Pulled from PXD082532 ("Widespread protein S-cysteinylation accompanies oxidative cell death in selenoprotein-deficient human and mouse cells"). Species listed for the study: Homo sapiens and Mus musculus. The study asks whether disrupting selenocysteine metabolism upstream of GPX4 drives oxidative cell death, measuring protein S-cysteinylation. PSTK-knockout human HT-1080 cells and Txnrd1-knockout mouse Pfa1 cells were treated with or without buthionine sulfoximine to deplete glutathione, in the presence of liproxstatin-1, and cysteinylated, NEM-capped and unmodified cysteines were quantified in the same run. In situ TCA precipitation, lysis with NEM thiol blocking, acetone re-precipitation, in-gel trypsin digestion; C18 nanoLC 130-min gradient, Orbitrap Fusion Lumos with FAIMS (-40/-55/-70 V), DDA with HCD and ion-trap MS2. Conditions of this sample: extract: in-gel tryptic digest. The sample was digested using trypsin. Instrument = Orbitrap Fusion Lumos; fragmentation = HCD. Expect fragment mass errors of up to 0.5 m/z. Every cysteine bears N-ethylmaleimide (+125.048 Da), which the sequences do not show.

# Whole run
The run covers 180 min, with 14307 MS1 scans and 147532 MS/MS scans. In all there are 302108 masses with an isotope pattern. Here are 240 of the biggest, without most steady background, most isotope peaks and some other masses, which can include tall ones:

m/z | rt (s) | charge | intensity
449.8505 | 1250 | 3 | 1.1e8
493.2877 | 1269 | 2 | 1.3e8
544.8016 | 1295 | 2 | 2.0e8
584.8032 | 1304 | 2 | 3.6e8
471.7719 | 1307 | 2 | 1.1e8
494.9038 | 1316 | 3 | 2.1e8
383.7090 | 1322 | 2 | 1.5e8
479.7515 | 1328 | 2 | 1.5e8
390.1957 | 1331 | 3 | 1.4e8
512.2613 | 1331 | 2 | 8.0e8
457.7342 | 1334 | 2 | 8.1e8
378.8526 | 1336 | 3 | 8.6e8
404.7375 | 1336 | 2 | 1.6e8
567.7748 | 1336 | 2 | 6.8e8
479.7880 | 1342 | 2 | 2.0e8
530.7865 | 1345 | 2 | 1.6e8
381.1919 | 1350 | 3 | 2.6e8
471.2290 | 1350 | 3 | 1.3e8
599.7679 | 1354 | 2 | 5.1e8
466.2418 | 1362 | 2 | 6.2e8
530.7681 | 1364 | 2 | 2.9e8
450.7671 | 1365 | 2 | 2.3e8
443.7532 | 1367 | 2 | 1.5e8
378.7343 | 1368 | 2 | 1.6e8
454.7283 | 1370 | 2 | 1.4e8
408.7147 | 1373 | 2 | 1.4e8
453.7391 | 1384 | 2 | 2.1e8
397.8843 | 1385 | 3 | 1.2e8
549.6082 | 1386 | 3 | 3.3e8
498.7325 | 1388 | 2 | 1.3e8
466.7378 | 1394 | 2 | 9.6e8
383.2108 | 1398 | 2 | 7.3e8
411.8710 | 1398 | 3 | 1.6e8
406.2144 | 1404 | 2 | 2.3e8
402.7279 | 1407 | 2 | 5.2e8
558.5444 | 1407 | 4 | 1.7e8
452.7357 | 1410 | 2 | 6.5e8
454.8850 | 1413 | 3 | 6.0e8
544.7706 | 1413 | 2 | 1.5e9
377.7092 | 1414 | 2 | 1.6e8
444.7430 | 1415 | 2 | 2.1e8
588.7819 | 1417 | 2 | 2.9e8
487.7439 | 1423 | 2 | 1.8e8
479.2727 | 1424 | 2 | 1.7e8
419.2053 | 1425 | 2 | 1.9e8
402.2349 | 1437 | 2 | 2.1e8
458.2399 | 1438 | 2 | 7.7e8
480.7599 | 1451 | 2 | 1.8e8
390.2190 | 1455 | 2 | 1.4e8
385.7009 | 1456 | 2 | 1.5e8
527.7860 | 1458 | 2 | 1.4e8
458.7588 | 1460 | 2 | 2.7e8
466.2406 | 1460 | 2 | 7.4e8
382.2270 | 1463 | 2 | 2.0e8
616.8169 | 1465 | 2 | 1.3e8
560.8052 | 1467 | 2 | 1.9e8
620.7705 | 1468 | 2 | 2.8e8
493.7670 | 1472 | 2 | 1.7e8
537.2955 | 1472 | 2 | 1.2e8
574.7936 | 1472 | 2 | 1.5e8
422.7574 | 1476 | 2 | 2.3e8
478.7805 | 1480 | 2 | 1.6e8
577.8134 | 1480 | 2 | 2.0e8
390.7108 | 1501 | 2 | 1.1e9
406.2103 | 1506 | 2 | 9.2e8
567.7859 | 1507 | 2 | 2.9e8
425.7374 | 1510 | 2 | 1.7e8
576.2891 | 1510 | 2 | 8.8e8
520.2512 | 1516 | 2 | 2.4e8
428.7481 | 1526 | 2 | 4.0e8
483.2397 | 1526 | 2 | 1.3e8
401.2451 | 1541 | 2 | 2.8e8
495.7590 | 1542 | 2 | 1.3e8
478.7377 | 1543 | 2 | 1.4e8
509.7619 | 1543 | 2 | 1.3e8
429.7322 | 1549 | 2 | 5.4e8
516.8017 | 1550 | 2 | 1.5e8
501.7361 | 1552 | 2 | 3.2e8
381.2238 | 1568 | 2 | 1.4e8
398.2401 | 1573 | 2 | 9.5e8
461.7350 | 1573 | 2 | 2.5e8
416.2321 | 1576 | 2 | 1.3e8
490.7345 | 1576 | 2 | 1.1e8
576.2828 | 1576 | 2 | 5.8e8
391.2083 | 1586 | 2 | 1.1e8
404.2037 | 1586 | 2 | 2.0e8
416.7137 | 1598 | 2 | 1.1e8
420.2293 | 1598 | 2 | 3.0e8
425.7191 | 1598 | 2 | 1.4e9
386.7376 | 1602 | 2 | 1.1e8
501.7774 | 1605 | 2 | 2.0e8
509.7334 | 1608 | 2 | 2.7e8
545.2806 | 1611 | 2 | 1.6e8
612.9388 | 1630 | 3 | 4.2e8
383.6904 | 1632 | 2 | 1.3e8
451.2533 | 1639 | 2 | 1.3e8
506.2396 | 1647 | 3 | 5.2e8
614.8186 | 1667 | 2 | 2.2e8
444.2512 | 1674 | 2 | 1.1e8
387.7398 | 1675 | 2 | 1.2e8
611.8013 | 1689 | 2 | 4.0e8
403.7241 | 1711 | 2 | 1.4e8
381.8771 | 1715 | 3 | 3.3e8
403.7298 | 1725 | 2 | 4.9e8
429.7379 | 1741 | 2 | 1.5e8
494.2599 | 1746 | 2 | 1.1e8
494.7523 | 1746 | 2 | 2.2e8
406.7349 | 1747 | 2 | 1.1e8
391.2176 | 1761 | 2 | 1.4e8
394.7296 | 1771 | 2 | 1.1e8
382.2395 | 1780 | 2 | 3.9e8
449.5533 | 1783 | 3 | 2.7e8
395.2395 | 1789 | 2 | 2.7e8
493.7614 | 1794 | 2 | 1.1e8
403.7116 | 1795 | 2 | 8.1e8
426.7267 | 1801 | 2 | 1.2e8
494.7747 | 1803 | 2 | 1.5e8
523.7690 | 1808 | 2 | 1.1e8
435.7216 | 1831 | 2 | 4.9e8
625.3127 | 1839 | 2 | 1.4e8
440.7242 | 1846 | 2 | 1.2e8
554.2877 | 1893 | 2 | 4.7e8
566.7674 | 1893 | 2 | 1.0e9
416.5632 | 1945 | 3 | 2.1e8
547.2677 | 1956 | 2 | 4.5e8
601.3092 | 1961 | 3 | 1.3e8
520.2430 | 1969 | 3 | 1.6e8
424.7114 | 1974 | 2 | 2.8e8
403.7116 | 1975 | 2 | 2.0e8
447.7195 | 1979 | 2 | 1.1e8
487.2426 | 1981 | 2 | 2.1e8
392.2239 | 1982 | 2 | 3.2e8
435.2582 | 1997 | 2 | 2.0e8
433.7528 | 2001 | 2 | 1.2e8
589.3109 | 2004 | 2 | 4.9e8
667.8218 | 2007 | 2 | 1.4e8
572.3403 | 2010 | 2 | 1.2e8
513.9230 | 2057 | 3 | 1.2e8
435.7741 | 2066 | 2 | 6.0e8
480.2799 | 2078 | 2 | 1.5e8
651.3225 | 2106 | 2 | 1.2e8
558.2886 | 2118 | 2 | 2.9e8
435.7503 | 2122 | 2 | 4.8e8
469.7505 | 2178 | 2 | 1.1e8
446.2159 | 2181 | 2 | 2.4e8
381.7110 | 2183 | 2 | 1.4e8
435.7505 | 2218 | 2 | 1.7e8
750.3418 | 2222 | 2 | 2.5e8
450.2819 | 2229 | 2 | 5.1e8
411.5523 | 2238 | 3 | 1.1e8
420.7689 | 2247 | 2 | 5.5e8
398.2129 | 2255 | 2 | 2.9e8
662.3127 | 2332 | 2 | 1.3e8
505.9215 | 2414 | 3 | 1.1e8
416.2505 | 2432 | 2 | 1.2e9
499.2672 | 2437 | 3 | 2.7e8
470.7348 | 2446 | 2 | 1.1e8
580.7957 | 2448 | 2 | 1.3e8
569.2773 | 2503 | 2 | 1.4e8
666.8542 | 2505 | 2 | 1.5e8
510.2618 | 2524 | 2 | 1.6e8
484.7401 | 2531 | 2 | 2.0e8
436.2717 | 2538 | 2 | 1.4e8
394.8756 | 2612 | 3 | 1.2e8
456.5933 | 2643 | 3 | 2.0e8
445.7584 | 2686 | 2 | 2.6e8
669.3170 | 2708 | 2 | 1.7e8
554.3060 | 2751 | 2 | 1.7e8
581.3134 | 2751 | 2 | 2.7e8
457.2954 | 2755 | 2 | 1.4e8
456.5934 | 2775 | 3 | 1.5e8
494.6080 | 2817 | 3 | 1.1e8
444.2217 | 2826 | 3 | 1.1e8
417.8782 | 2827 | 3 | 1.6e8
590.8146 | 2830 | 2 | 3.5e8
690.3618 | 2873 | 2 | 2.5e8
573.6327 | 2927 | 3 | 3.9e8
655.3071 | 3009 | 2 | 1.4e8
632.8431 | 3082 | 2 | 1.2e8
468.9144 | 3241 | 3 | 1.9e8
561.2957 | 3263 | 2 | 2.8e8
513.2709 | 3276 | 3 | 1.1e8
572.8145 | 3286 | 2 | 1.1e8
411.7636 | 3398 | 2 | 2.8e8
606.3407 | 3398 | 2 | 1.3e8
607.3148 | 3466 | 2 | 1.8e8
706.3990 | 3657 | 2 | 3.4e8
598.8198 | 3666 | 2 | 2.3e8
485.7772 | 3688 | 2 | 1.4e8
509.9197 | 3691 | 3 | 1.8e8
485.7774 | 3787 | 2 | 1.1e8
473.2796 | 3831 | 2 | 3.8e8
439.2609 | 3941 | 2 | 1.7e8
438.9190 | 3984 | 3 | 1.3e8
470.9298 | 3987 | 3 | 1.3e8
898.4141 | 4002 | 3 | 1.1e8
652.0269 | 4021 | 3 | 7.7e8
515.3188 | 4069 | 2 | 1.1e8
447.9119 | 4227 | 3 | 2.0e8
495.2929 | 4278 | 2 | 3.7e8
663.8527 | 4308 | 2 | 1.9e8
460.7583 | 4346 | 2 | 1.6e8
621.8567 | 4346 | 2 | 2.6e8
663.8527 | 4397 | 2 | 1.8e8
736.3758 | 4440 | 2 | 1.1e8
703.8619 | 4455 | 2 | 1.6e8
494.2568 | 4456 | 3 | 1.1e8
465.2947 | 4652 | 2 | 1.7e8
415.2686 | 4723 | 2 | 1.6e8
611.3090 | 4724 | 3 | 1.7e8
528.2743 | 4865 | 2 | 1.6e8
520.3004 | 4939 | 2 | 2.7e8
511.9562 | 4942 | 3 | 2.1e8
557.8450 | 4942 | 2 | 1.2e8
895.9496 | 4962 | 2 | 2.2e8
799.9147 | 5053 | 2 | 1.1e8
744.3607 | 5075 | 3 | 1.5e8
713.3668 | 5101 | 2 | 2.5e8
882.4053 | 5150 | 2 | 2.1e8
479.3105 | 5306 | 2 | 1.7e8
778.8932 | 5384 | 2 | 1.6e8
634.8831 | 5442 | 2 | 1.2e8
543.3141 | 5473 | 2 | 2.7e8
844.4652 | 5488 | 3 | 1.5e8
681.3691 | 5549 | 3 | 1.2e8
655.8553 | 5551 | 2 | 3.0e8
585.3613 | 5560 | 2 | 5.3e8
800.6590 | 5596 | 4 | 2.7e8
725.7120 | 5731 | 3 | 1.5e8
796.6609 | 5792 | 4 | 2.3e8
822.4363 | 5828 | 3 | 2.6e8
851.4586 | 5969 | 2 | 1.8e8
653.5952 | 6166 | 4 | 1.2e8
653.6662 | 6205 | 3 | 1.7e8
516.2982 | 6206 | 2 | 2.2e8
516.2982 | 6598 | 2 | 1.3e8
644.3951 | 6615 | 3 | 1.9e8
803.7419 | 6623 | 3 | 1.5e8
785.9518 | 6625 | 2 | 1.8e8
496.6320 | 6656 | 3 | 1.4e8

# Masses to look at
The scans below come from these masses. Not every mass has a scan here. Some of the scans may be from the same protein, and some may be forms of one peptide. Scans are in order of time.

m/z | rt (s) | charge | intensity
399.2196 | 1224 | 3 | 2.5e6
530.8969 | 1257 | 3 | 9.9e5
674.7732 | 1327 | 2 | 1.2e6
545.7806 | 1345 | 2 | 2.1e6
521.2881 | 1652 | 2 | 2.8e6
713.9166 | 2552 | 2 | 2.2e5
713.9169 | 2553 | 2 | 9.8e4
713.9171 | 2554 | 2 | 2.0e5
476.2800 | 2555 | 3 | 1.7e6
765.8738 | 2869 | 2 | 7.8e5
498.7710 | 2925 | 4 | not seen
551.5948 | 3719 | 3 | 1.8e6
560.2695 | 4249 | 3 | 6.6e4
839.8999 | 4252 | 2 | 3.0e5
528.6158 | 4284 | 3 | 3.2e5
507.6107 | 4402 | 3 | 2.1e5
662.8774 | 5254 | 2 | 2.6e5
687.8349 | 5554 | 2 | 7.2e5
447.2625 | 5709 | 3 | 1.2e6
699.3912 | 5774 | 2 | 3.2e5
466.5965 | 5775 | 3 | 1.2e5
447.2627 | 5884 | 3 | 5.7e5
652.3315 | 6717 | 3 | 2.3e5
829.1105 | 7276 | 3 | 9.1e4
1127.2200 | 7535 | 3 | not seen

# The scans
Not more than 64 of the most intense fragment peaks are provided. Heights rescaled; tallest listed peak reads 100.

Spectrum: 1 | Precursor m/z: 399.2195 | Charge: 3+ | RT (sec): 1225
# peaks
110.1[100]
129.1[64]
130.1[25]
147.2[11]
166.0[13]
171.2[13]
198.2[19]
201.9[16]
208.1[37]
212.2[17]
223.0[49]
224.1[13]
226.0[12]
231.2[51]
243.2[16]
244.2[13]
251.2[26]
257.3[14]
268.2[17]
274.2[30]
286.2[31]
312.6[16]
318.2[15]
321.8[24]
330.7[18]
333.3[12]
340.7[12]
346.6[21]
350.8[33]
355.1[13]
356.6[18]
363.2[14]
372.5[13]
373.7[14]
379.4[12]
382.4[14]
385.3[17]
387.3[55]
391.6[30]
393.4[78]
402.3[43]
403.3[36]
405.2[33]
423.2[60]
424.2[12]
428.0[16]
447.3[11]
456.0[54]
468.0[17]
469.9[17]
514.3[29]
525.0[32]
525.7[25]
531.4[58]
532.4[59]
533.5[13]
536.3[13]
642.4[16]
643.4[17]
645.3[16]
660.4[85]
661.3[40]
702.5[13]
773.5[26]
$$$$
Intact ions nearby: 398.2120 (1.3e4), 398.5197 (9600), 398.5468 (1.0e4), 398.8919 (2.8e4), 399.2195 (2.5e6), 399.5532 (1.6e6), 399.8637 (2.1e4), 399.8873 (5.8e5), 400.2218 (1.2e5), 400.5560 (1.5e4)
Identified fragments:
147.2	y1 +K
402.3	y3 +VR
201.9	y3²⁺
531.4	y4 +E
660.4	y5 +E
330.7	y5²⁺
773.5	y6 +I
387.3	y6²⁺
456.0	y7²⁺ +H
286.2	b2 +[+42.0106]-DK
423.2	b3 +H
212.2	b3²⁺
536.3	b4 +I
333.3	b5²⁺ +E
525.7	b8²⁺ +EVR
350.8	b8³⁺
129.1	y1-H2O
385.3	y3-NH3
643.4	y5-NH3
405.2	b3-H2O
393.4	precursor-H2O³⁺
110.1	imm. H
424.2	b3 M+1
661.3	y5 M+1
Peptide: [+42.0106]-DKHIEEVRK
Confidence in the match: very likely

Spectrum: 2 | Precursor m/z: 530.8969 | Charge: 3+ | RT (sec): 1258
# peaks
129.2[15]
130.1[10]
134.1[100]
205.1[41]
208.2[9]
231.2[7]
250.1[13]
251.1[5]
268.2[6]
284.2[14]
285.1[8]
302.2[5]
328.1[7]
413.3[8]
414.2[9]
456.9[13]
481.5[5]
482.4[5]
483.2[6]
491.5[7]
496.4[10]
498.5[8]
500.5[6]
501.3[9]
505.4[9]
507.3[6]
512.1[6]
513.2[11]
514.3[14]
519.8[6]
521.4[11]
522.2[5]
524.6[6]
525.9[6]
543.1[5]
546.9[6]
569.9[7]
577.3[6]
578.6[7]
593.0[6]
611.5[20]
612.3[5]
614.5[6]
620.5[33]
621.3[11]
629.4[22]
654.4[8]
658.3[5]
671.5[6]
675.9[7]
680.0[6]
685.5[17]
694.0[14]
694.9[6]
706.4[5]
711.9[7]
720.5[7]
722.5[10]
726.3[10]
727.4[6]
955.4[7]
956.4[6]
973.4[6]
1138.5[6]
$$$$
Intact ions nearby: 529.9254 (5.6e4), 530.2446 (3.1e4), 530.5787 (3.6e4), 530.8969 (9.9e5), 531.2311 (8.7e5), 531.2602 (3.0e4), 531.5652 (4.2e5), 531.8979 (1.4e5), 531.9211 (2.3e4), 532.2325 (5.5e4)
Identified fragments:
134.1	y1 +D
205.1	y2 +A
414.2	b3 +[+42.0106]-NKE
501.3	b4 +S
629.4	b5 +K
456.9	b8²⁺ +DPA
514.3	b9²⁺ +D
694.0	b12²⁺ +ETE
268.2	b2-NH3
483.2	b4-H2O
726.3	b6-H2O
505.4	b9-H2O²⁺
569.9	b10-H2O²⁺
620.5	b11-H2O²⁺
129.2	a1
Peptide: [+42.0106]-NKESKDPADETEAD
Confidence in the match: very likely

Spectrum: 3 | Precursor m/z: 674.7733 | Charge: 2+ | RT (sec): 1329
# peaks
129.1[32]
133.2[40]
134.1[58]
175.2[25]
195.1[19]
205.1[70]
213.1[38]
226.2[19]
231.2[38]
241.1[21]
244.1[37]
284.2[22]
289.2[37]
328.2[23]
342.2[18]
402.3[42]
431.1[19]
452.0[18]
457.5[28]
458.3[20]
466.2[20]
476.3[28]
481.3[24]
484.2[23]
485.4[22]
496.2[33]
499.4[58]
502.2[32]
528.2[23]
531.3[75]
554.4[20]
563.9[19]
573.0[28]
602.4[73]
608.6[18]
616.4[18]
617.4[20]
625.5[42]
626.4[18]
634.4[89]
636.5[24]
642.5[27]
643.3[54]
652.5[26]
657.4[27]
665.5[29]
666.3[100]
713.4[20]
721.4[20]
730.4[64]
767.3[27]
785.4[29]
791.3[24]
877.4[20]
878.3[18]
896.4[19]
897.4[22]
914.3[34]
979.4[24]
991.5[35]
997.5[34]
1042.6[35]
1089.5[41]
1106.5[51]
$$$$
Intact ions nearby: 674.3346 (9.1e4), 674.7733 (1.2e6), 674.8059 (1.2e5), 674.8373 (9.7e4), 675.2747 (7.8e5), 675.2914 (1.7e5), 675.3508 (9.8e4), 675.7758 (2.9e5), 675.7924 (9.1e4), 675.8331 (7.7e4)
Identified fragments: none
Peptide: unidentified

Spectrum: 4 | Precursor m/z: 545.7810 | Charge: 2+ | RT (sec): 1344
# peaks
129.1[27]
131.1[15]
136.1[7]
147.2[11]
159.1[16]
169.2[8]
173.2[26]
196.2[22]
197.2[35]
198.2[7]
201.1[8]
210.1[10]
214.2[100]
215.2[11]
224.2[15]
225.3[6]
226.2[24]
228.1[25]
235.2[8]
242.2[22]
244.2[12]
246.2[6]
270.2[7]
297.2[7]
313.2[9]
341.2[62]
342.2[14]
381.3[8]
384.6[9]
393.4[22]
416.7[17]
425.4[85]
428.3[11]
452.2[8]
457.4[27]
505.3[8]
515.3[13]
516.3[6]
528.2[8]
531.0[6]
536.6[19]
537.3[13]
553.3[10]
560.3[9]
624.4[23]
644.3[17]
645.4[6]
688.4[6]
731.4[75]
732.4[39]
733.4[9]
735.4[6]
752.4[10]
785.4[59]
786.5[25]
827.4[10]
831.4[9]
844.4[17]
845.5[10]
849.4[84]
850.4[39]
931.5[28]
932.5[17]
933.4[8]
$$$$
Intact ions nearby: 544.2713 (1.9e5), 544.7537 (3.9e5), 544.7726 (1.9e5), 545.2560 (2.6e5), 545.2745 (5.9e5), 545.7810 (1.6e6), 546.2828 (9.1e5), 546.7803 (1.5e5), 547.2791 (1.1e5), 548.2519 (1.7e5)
Identified fragments:
147.2	y1 +K
381.3	y3 +SM[+15.9949]
452.2	y4 +A
553.3	y5 +T
624.4	y6 +A
752.4	y7 +Q
849.4	y8 +P
425.4	y8²⁺
242.2	b2 +QI
129.1	y1-H2O
735.4	y7-NH3
831.4	y8-H2O
224.2	b2-H2O
214.2	a2
850.4	y8 M+1
Peptide: QIPQATASM[+15.9949]K
Confidence in the match: very likely

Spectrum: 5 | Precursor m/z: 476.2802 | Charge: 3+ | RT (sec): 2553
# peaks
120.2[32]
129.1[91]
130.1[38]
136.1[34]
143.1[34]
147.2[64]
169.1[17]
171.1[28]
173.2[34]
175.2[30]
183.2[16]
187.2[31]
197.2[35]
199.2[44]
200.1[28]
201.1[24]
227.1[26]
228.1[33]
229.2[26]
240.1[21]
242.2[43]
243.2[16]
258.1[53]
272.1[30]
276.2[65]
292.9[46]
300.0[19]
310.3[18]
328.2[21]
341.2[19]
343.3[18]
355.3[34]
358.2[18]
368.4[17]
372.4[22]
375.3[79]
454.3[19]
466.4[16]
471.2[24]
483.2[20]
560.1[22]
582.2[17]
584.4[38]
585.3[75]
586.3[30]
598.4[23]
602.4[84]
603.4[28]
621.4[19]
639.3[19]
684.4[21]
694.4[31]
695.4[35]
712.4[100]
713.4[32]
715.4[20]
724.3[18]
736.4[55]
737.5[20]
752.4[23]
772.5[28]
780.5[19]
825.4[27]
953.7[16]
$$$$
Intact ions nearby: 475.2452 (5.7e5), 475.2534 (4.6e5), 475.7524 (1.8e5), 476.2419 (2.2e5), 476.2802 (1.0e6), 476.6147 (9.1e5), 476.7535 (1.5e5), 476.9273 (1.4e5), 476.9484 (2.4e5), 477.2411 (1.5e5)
Identified fragments:
147.2	y1 +K
276.2	y2 +E
375.3	y3 +V
602.4	y5 +QV
715.4	y6 +L
772.5	y7 +G
242.2	b2 +KI
355.3	b3 +L
598.4	b5 +QD
328.2	b6²⁺ +G
712.4	b7 +G
825.4	b8 +L
953.7	b9 +Q
129.1	y1-H2O
466.4	b4-NH3
358.2	y6²⁺ or y3-NH3
603.4	y5 M+1
713.4	b7 M+1
Peptide: KILQDGGLQVVEK
Confidence in the match: near certain

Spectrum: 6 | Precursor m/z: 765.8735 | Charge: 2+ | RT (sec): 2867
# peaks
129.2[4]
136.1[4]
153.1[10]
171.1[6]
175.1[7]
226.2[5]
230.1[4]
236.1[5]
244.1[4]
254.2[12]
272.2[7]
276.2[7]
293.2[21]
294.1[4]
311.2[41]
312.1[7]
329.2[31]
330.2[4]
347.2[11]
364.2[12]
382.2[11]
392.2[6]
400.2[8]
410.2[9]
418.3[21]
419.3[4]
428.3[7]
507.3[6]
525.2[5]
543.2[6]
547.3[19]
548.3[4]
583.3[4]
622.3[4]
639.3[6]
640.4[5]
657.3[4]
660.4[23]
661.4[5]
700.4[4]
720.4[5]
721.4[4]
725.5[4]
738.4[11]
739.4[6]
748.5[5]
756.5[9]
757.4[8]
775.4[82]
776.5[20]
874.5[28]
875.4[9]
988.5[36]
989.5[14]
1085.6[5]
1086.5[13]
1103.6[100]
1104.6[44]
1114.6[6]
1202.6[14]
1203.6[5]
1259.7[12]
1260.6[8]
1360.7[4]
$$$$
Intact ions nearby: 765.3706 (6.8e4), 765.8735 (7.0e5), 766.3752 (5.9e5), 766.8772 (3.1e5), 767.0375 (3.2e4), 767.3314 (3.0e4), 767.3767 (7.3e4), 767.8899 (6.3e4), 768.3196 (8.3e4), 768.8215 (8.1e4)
Identified fragments:
175.1	y1 +R
276.2	y2 +T
347.2	y3 +A
418.3	y4 +A
547.3	y5 +E
660.4	y6 +L
775.4	y7 +D
874.5	y8 +V
988.5	y9 +N
1103.6	y10 +D
1202.6	y11 +V
1259.7	y12 +G
1360.7	y13 +T
171.1	b2 +[+42.0106]-AG
272.2	b3 +T
329.2	b4 +G
428.3	b5 +V
543.2	b6 +D
657.3	b7 +N
756.5	b8 +V
1086.5	y10-NH3
153.1	b2-H2O
254.2	b3-H2O
311.2	b4-H2O
410.2	b5-H2O
525.2	b6-H2O
639.3	b7-H2O
738.4	b8-H2O
244.1	a3
419.3	y4 M+1
548.3	y5 M+1
661.4	y6 M+1
776.5	y7 M+1
875.4	y8 M+1
989.5	y9 M+1
1104.6	y10 M+1
1203.6	y11 M+1
1260.6	y12 M+1
Peptide: [+42.0106]-AGTGVDNVDLEAATR
Confidence in the match: toss-up

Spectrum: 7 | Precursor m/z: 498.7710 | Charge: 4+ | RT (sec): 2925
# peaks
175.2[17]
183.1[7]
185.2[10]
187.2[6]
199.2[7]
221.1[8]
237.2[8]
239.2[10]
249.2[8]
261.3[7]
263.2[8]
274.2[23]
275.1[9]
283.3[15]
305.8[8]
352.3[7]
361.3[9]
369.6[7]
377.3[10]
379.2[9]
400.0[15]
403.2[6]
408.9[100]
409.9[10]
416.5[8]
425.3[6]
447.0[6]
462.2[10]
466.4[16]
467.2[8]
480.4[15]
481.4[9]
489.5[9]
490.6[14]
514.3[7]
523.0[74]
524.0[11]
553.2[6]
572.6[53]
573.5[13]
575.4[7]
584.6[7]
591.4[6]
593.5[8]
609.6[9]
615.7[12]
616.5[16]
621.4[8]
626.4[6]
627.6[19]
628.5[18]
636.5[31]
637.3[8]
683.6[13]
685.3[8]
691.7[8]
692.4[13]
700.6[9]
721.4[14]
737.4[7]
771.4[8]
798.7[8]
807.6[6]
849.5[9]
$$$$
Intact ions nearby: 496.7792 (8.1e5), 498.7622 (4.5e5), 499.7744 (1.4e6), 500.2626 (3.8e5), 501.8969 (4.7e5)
Identified fragments:
175.2	y1 +R
274.2	y2 +V
403.2	y3 +E
408.9	y6²⁺ +QRE
523.0	y8²⁺ +LD
572.6	y9²⁺ +V
636.5	y10²⁺ +Q
700.6	y11²⁺ +Q
807.6	y13²⁺ +TL
379.2	b3 +LQH
480.4	b4 +T
593.5	b5 +L
721.4	b6 +Q
849.5	b7 +Q
462.2	b4-H2O
575.4	b5-H2O
361.3	b6²⁺ or b3-H2O
Peptide: LQHTLQQVLDQREEVR
Confidence in the match: near certain

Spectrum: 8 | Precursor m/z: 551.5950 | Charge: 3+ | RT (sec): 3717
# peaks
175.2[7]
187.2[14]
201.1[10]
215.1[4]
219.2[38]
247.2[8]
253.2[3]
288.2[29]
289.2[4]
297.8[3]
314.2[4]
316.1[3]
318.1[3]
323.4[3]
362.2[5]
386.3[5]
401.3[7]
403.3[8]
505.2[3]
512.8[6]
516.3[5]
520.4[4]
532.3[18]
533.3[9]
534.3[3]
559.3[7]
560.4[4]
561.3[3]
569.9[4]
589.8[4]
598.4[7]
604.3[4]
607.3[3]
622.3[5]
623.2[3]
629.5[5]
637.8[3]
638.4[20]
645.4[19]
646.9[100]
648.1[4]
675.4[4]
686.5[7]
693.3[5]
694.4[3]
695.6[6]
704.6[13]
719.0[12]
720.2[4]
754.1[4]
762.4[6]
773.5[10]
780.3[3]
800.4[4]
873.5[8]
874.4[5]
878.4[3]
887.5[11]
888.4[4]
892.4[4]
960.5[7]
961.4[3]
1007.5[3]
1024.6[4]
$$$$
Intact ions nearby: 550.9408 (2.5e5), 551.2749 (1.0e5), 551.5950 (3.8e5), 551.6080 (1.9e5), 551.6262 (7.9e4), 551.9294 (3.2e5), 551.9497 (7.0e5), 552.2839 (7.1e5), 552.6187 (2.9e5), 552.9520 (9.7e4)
Identified fragments:
175.2	y1 +R
288.2	y2 +L
403.3	y3 +D
532.3	y4 +E
645.4	y5 +L
873.5	y6 +C
960.5	y7 +S
516.3	y8²⁺ +A
622.3	b6
693.3	b7 +A
780.3	b8 +S
386.3	y3-NH3
604.3	b6-H2O
675.4	b7-H2O
694.4	b7 M+1
874.4	y6 M+1
961.4	y7 M+1
Peptide: EQHGVAASCLEDLR
Confidence in the match: near certain

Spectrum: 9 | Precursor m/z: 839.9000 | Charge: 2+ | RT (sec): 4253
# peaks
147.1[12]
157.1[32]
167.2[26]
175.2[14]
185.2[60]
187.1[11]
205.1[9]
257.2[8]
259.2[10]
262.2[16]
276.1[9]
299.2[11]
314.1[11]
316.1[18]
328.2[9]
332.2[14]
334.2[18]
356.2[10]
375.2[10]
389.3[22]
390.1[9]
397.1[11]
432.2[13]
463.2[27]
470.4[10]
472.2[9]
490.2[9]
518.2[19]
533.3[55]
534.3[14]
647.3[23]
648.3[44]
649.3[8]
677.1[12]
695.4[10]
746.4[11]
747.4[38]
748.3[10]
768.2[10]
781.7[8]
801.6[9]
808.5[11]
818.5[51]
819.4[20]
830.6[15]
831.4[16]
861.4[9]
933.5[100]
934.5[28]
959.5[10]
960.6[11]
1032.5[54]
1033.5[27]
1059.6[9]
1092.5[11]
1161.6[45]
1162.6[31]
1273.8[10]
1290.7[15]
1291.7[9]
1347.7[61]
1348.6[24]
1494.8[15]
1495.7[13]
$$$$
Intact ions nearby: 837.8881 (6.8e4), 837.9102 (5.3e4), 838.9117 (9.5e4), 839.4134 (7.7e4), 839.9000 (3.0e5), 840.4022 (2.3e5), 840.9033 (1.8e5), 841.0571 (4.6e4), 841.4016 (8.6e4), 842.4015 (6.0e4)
Identified fragments:
175.2	y1 +R
262.2	y2 +S
375.2	y3 +I
432.2	y4 +G
533.3	y5 +T
648.3	y6 +D
747.4	y7 +V
818.5	y8 +A
933.5	y9 +D
1032.5	y10 +V
1161.6	y11 +E
1290.7	y12 +E
1347.7	y13 +G
1494.8	y14 +F
185.2	b2 +[+42.0106]-AA
332.2	b3 +F
389.3	b4 +G
518.2	b5 +E
647.3	b6 +E
746.4	b7 +V
861.4	b8 +D
167.2	b2-H2O
314.1	b3-H2O
157.1	a2
490.2	a5
534.3	y5 M+1
649.3	y6 M+1
748.3	y7 M+1
819.4	y8 M+1
934.5	y9 M+1
1033.5	y10 M+1
1162.6	y11 M+1
1291.7	y12 M+1
1348.6	y13 M+1
1495.7	y14 M+1
Peptide: [+42.0106]-AAFGEEVDAVDTGISR
Confidence in the match: very likely

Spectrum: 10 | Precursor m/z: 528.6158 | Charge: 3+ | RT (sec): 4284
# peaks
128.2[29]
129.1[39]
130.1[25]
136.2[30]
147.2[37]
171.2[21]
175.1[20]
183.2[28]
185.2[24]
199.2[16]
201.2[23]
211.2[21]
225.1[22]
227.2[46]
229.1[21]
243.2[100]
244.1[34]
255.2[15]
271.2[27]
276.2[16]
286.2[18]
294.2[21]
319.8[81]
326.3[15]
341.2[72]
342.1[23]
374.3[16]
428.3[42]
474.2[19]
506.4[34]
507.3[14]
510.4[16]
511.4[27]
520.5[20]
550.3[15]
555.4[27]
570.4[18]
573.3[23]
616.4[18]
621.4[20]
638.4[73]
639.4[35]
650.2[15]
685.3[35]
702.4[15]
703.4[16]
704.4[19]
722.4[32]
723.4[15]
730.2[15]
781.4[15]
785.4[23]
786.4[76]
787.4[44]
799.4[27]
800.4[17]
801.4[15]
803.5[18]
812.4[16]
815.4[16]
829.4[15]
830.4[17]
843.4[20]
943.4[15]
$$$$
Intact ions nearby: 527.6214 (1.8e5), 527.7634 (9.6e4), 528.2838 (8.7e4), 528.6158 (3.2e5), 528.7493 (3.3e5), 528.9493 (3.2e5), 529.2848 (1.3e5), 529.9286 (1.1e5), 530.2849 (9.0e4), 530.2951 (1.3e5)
Identified fragments: none
Peptide: not identified

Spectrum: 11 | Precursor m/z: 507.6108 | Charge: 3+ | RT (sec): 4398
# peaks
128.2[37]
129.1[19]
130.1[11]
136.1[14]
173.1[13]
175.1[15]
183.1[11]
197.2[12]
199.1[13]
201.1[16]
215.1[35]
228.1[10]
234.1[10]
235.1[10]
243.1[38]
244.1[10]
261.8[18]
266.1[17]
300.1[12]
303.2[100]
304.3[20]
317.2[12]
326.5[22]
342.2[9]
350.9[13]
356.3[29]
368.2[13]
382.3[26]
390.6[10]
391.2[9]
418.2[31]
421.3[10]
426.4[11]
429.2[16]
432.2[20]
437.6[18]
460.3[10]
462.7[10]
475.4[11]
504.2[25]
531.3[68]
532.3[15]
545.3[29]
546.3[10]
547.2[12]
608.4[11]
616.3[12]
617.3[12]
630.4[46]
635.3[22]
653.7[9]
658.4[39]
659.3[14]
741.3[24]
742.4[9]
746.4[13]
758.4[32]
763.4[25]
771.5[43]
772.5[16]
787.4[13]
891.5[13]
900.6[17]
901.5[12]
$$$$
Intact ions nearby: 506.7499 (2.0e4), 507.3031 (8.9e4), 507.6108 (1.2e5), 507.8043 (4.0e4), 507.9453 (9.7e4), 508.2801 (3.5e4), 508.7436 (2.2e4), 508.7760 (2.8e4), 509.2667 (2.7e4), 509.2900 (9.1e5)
Identified fragments:
175.1	y1 +R
303.2	y2 +Q
418.2	y3 +D
531.3	y4 +L
630.4	y5 +V
758.4	y6 +Q
261.8	b4²⁺
635.3	b5 +L
763.4	b6 +Q
382.3	b6²⁺
891.5	b7 +Q
504.2	b4-H2O
128.2	a1
266.1	b2-H2O or y4²⁺
532.3	y4 M+1
Peptide: [+42.0106]-LQHTLQQVLDQR
Confidence in the match: likely

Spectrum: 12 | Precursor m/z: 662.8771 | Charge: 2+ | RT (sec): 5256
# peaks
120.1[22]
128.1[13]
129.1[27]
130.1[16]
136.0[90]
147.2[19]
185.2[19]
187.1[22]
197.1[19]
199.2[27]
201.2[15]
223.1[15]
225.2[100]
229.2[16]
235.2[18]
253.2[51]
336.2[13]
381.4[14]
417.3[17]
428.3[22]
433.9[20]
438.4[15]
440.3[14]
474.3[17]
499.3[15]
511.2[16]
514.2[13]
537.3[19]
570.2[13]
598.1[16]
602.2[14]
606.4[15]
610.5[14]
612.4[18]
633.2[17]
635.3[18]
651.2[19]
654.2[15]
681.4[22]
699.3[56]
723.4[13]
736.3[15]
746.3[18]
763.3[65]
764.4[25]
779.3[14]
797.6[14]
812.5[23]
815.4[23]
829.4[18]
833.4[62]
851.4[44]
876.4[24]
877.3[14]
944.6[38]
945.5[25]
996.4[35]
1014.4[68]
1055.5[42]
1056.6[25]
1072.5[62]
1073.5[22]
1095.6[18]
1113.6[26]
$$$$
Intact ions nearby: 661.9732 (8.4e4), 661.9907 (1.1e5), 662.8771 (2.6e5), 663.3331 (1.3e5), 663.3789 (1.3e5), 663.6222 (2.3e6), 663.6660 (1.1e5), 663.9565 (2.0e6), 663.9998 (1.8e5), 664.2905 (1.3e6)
Compared with scan 5, the neutral mass is about 102.08 Da lighter. The peaks in common include scan 5's y1 and y5. Moved by the same mass: scan 5's b3 to 253.2 (b2 here), b8 to 723.4 (b7 here), b9 to 851.4 (b8 here).
Identified fragments:
147.2	y1 +K
474.3	y4 +VVE
602.2	y5 +Q
829.4	y8 +GGL
944.6	y9 +D
1072.5	y10 +Q
253.2	b2 +[+26.0157]-IL
381.4	b3 +Q
723.4	b7
851.4	b8 +Q
129.1	y1-H2O
235.2	b2-H2O
833.4	b8-H2O
225.2	a2
945.5	y9 M+1
1073.5	y10 M+1
Peptide: [+26.0157]-ILQDGGLQVVEK
Confidence in the match: likely

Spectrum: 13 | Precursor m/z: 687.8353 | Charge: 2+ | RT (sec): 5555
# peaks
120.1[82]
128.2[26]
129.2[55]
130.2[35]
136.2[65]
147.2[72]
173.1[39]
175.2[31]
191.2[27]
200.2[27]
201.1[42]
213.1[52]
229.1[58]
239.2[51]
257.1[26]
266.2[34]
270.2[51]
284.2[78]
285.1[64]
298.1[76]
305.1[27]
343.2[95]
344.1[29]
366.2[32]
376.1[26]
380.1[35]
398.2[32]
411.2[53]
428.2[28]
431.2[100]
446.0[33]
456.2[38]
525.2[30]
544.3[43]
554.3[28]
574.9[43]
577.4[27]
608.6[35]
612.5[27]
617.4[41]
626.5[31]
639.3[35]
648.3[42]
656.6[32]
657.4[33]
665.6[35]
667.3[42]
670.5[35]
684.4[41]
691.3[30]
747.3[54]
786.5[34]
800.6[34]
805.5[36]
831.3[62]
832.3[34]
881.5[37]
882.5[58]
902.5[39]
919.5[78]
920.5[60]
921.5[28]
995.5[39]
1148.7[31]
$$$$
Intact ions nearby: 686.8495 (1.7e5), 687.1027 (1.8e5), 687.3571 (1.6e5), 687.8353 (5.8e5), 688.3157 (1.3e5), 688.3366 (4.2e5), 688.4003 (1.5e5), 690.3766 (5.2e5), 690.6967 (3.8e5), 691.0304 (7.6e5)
Identified fragments:
147.2	y1 +K
284.2	y2 +H
431.2	y3 +F
544.3	y4 +I
691.3	y5 +F
805.5	y6 +N
919.5	y7 +N
343.2	b2 +CN
456.2	b3 +I
684.4	b5 +NN
831.3	b6 +F
201.1	a1
428.2	a3
120.1	imm. F
832.3	b6 M+1
Peptide: CNINNFIFHK
Confidence in the match: near certain

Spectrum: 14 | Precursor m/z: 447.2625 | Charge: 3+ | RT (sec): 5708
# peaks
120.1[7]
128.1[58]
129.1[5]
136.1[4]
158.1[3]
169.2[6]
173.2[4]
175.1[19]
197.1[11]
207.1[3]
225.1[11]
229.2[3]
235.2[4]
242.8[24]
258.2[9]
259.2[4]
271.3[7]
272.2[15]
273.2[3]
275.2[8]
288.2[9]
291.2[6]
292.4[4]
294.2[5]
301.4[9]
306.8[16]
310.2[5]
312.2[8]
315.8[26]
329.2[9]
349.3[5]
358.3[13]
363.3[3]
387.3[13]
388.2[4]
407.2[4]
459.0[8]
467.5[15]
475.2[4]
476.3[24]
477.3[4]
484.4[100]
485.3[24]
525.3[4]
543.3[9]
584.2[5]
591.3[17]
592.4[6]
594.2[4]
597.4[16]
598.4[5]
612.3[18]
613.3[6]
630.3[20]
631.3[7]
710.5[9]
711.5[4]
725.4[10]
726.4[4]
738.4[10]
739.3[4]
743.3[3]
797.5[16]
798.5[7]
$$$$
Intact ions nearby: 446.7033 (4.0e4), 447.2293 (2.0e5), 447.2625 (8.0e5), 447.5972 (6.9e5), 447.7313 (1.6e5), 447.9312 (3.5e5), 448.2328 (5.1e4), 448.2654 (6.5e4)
Identified fragments:
275.2	y2 +QK
387.3	b3 +AWE
597.4	b10²⁺
Peptide: AWEQVLKPIQK
Confidence in the match: very likely

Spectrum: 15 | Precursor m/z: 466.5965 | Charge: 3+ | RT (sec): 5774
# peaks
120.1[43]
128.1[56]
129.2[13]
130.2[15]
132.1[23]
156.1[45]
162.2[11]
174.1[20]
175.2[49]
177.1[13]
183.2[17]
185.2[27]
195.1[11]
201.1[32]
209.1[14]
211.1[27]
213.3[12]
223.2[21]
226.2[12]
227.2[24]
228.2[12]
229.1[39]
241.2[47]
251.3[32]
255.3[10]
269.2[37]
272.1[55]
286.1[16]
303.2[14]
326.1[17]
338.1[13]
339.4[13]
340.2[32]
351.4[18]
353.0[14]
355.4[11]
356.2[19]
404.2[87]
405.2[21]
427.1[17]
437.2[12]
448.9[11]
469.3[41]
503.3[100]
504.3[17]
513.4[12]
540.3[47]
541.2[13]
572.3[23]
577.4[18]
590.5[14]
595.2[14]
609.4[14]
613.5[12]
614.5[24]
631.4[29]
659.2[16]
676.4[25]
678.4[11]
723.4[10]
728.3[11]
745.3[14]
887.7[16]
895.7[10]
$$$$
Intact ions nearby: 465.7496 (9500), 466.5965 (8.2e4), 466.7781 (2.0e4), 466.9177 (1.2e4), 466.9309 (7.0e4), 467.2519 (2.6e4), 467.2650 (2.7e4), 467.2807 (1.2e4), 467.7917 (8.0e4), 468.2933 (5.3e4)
Identified fragments:
175.2	y1 +R
303.2	y2 +Q
404.2	y3 +T
503.3	y4 +V
631.4	y5 +Q
156.1	b1 +[+42.0106]-L
269.2	b2 +L
340.2	b3 +A
469.3	b4 +E
540.3	b5 +A
286.1	y2-NH3
128.1	a1
241.2	a2
405.2	y3 M+1
504.3	y4 M+1
541.2	b5 M+1
Peptide: [+42.0106]-LLAEALNQVTQR
Confidence in the match: very likely

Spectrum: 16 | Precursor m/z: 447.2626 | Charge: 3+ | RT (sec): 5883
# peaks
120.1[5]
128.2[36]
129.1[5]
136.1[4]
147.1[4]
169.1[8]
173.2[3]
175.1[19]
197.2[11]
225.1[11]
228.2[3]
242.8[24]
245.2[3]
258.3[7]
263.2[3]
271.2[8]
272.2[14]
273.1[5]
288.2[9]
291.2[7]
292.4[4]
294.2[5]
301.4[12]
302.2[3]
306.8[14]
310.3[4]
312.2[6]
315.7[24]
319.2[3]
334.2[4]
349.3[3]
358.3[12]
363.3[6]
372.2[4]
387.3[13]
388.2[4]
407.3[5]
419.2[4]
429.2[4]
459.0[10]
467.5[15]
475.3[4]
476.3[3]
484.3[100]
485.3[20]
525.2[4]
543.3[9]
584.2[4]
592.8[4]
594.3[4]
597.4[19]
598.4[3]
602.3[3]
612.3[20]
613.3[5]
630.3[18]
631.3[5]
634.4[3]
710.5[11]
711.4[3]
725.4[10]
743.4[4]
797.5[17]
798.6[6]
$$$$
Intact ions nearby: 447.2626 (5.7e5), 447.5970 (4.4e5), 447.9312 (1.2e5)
Identified fragments:
147.1	y1 +K
387.3	b3 +AWE
597.4	b10²⁺
Peptide: AWEQVLKPIQK
Confidence in the match: very likely

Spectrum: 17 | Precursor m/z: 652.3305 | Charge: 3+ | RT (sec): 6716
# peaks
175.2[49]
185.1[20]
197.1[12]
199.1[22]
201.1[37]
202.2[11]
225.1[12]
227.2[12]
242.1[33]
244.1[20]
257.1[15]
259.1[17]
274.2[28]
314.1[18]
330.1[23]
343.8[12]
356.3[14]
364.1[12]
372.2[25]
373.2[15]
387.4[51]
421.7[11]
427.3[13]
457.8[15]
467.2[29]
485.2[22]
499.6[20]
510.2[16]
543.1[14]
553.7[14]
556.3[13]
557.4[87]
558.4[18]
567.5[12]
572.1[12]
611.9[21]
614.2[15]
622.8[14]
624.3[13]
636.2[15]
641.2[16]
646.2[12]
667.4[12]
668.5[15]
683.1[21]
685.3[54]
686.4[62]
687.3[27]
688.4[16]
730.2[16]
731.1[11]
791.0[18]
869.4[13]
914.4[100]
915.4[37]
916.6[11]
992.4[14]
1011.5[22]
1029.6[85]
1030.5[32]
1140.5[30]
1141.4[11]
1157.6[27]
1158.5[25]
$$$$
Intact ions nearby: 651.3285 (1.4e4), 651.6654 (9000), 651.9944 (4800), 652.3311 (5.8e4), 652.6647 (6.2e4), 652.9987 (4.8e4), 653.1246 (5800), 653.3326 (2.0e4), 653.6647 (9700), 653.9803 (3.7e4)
Identified fragments:
175.2	y1 +R
274.2	y2 +V
387.4	y3 +I
557.4	y5 +GL
686.4	y6 +E
914.4	y7 +C
457.8	y7²⁺
1029.6	y8 +D
1157.6	y9 +Q
259.1	b2 +EE
372.2	b3 +L
485.2	b4 +I
556.3	b5 +A
685.3	b6 +E
667.4	b6-H2O
558.4	y5 M+1
687.3	y6 M+1
915.4	y7 M+1
1030.5	y8 M+1
1158.5	y9 M+1
Peptide: EELIAELQDCEGLIVR
Confidence in the match: near certain

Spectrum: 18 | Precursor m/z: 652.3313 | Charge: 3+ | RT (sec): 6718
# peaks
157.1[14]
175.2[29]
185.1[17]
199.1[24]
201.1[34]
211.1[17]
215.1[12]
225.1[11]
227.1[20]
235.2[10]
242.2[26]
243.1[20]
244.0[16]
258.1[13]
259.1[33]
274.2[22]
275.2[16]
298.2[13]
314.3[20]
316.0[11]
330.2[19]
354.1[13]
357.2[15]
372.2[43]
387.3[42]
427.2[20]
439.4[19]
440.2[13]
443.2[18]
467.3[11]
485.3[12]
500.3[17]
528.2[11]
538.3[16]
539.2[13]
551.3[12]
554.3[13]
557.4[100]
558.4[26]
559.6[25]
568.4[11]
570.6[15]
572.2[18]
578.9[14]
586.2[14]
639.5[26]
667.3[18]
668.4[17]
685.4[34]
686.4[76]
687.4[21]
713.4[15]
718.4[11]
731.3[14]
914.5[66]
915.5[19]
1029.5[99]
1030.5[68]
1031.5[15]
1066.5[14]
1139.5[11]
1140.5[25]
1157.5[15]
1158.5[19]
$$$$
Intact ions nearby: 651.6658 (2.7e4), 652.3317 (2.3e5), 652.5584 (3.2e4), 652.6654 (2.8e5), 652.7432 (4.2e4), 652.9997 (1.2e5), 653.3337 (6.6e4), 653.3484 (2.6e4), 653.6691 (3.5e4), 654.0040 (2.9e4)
The same precursor as scan 17 and at about the same time. The peaks in common include scan 17's y1, y2, y3, y5, y6, y7, y8 and y9.
Identified fragments:
175.2	y1 +R
274.2	y2 +V
387.3	y3 +I
500.3	y4 +L
557.4	y5 +G
686.4	y6 +E
914.5	y7 +C
1029.5	y8 +D
1157.5	y9 +Q
259.1	b2 +EE
372.2	b3 +L
485.3	b4 +I
685.4	b6 +AE
157.1	y1-H2O
1140.5	y9-NH3
467.3	b4-H2O
538.3	b5-H2O
667.3	b6-H2O
558.4	y5 M+1
687.4	y6 M+1
915.5	y7 M+1
1030.5	y8 M+1
Peptide: EELIAELQDCEGLIVR
Confidence in the match: near certain

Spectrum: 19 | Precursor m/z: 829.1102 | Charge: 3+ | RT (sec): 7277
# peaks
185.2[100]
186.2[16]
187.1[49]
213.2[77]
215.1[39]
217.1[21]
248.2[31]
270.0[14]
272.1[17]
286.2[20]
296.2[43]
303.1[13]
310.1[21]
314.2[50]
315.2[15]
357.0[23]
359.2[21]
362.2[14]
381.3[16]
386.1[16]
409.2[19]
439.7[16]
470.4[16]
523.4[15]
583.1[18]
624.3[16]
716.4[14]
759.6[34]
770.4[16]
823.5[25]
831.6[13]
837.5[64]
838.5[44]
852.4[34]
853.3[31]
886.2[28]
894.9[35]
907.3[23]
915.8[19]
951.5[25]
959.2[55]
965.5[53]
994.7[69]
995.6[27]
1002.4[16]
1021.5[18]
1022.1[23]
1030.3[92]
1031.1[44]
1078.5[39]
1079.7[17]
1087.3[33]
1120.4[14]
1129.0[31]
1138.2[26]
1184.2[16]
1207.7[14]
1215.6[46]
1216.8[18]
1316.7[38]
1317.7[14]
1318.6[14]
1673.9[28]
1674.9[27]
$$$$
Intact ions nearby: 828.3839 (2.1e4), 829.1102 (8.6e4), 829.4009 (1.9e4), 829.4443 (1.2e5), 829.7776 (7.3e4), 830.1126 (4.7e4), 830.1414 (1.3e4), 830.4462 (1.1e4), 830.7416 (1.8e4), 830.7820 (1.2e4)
Identified fragments:
248.2	y2 +TK
523.4	y4 +FQ
624.3	y5 +T
852.4	y6 +C
965.5	y7 +I
1078.5	y8 +L
1215.6	y9 +H
1316.7	y10 +T
439.7	y10³⁺
1673.9	y13 +PFL
837.5	y13²⁺
894.9	y14²⁺ +N
959.2	y15²⁺ +E
994.7	y16²⁺ +A
1030.3	y17²⁺ +A
213.2	b2 +VL
314.2	b3 +T
359.2	y3-NH3
296.2	b3-H2O
185.2	a2
286.2	a3
823.5	precursor-H2O³⁺
1079.7	y8 M+1
1216.8	y9 M+1
1317.7	y10 M+1
1674.9	y13 M+1
Peptide: VLTLAAENPFLTHLICTFQTK
Confidence in the match: near certain

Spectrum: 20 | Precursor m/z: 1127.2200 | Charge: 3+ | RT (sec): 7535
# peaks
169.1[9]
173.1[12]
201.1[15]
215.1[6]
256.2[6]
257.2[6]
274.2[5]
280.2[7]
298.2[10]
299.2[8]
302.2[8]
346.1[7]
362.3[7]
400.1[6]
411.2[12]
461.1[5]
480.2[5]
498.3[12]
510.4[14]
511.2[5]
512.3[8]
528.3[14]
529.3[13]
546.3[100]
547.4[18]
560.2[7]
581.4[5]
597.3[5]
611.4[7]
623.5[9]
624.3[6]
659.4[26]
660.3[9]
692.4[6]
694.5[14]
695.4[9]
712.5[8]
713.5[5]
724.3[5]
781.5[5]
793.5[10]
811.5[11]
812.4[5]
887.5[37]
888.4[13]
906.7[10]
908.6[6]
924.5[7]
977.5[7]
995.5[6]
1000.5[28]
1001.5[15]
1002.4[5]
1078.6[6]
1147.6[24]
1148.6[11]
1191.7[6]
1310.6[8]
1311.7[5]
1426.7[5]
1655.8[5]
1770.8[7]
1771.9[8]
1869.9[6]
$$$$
Identified fragments:
362.3	y3 +NTK
546.3	y5 +PS
659.4	y6 +L
887.5	y7 +C
1000.5	y8 +L
1147.6	y9 +F
1310.6	y10 +Y
1655.8	y13 +DDD
1770.8	y14 +D
1869.9	y15 +V
201.1	b2 +SL
302.2	b3 +T
498.3	b5 +PV
712.5	b7 +TL
811.5	b8 +V
924.5	b9 +L
995.5	b10 +A
528.3	y5-H2O
480.2	b5-H2O
581.4	b6-H2O
694.5	b7-H2O
793.5	b8-H2O
906.7	b9-H2O
977.5	b10-H2O
173.1	a2
274.2	a3
547.4	y5 M+1
660.3	y6 M+1
812.4	b8 M+1
888.4	y7 M+1
1001.5	y8 M+1
1148.6	y9 M+1
1311.7	y10 M+1
1771.9	y14 M+1
Peptide: SLTPVTLVLAEDGTIVDDDDYFLCLPSNTK
Confidence in the match: near certain

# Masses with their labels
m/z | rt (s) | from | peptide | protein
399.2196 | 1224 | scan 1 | [+42.0106]-DKHIEEVRK | STMN1
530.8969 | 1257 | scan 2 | [+42.0106]-NKESKDPADETEAD | STMN1
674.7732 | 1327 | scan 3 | unassigned | -
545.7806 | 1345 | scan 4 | QIPQATASM[+15.9949]K | PHGDH
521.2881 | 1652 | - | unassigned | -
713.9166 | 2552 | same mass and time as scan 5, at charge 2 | KILQDGGLQVVEK | PHGDH
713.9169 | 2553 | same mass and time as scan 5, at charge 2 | KILQDGGLQVVEK | PHGDH
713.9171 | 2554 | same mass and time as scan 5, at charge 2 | KILQDGGLQVVEK | PHGDH
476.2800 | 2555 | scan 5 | KILQDGGLQVVEK | PHGDH
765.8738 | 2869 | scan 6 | [+42.0106]-AGTGVDNVDLEAATR (only a guess) | PHGDH, if the peptide is right
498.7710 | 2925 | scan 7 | LQHTLQQVLDQREEVR | DFFA
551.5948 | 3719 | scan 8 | EQHGVAASCLEDLR | DFFA
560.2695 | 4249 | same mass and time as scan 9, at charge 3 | [+42.0106]-AAFGEEVDAVDTGISR | DFFA
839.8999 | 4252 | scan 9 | [+42.0106]-AAFGEEVDAVDTGISR | DFFA
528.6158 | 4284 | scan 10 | unassigned | -
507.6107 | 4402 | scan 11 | [+42.0106]-LQHTLQQVLDQR (uncertain) | DFFA, if the peptide is right
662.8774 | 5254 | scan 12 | [+26.0157]-ILQDGGLQVVEK (uncertain) | PHGDH, if the peptide is right
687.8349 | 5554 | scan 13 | CNINNFIFHK | PRKCD
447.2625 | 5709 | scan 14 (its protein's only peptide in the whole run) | AWEQVLKPIQK | Ccdc87 (rests on one peptide)
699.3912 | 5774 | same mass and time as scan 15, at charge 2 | [+42.0106]-LLAEALNQVTQR | PRKCD
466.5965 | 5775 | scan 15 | [+42.0106]-LLAEALNQVTQR | PRKCD
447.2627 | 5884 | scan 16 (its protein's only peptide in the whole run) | AWEQVLKPIQK | Ccdc87 (rests on one peptide)
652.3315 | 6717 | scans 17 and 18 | EELIAELQDCEGLIVR | PHGDH
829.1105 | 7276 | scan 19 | VLTLAAENPFLTHLICTFQTK | PRKCD
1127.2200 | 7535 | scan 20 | SLTPVTLVLAEDGTIVDDDDYFLCLPSNTK | DFFA

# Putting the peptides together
- Scans 1 and 2: 2 peptides of Stathmin (STMN1, P16949, Homo sapiens). These scans cover residues 127-149 of its 149 residues.
- Scans 4, 5, 17 and 18: 3 peptides of D-3-phosphoglycerate dehydrogenase (PHGDH, O43175, Homo sapiens). These scans cover residues 21-33, 39-54 and 120-129 of its 533 residues. Scans 6 and 12 may belong here too.
- Scans 7, 8, 9 and 20: 4 peptides of DNA fragmentation factor subunit alpha (DFFA, O00273, Homo sapiens). These scans cover residues 30-43, 55-84, 171-186 and 214-229 of its 331 residues. Scan 11 may belong here too.
- Scans 13, 15 and 19: 3 peptides of Protein kinase C delta type (PRKCD, Q05655, Homo sapiens). These scans cover residues 286-297, 344-353 and 400-420 of its 676 residues.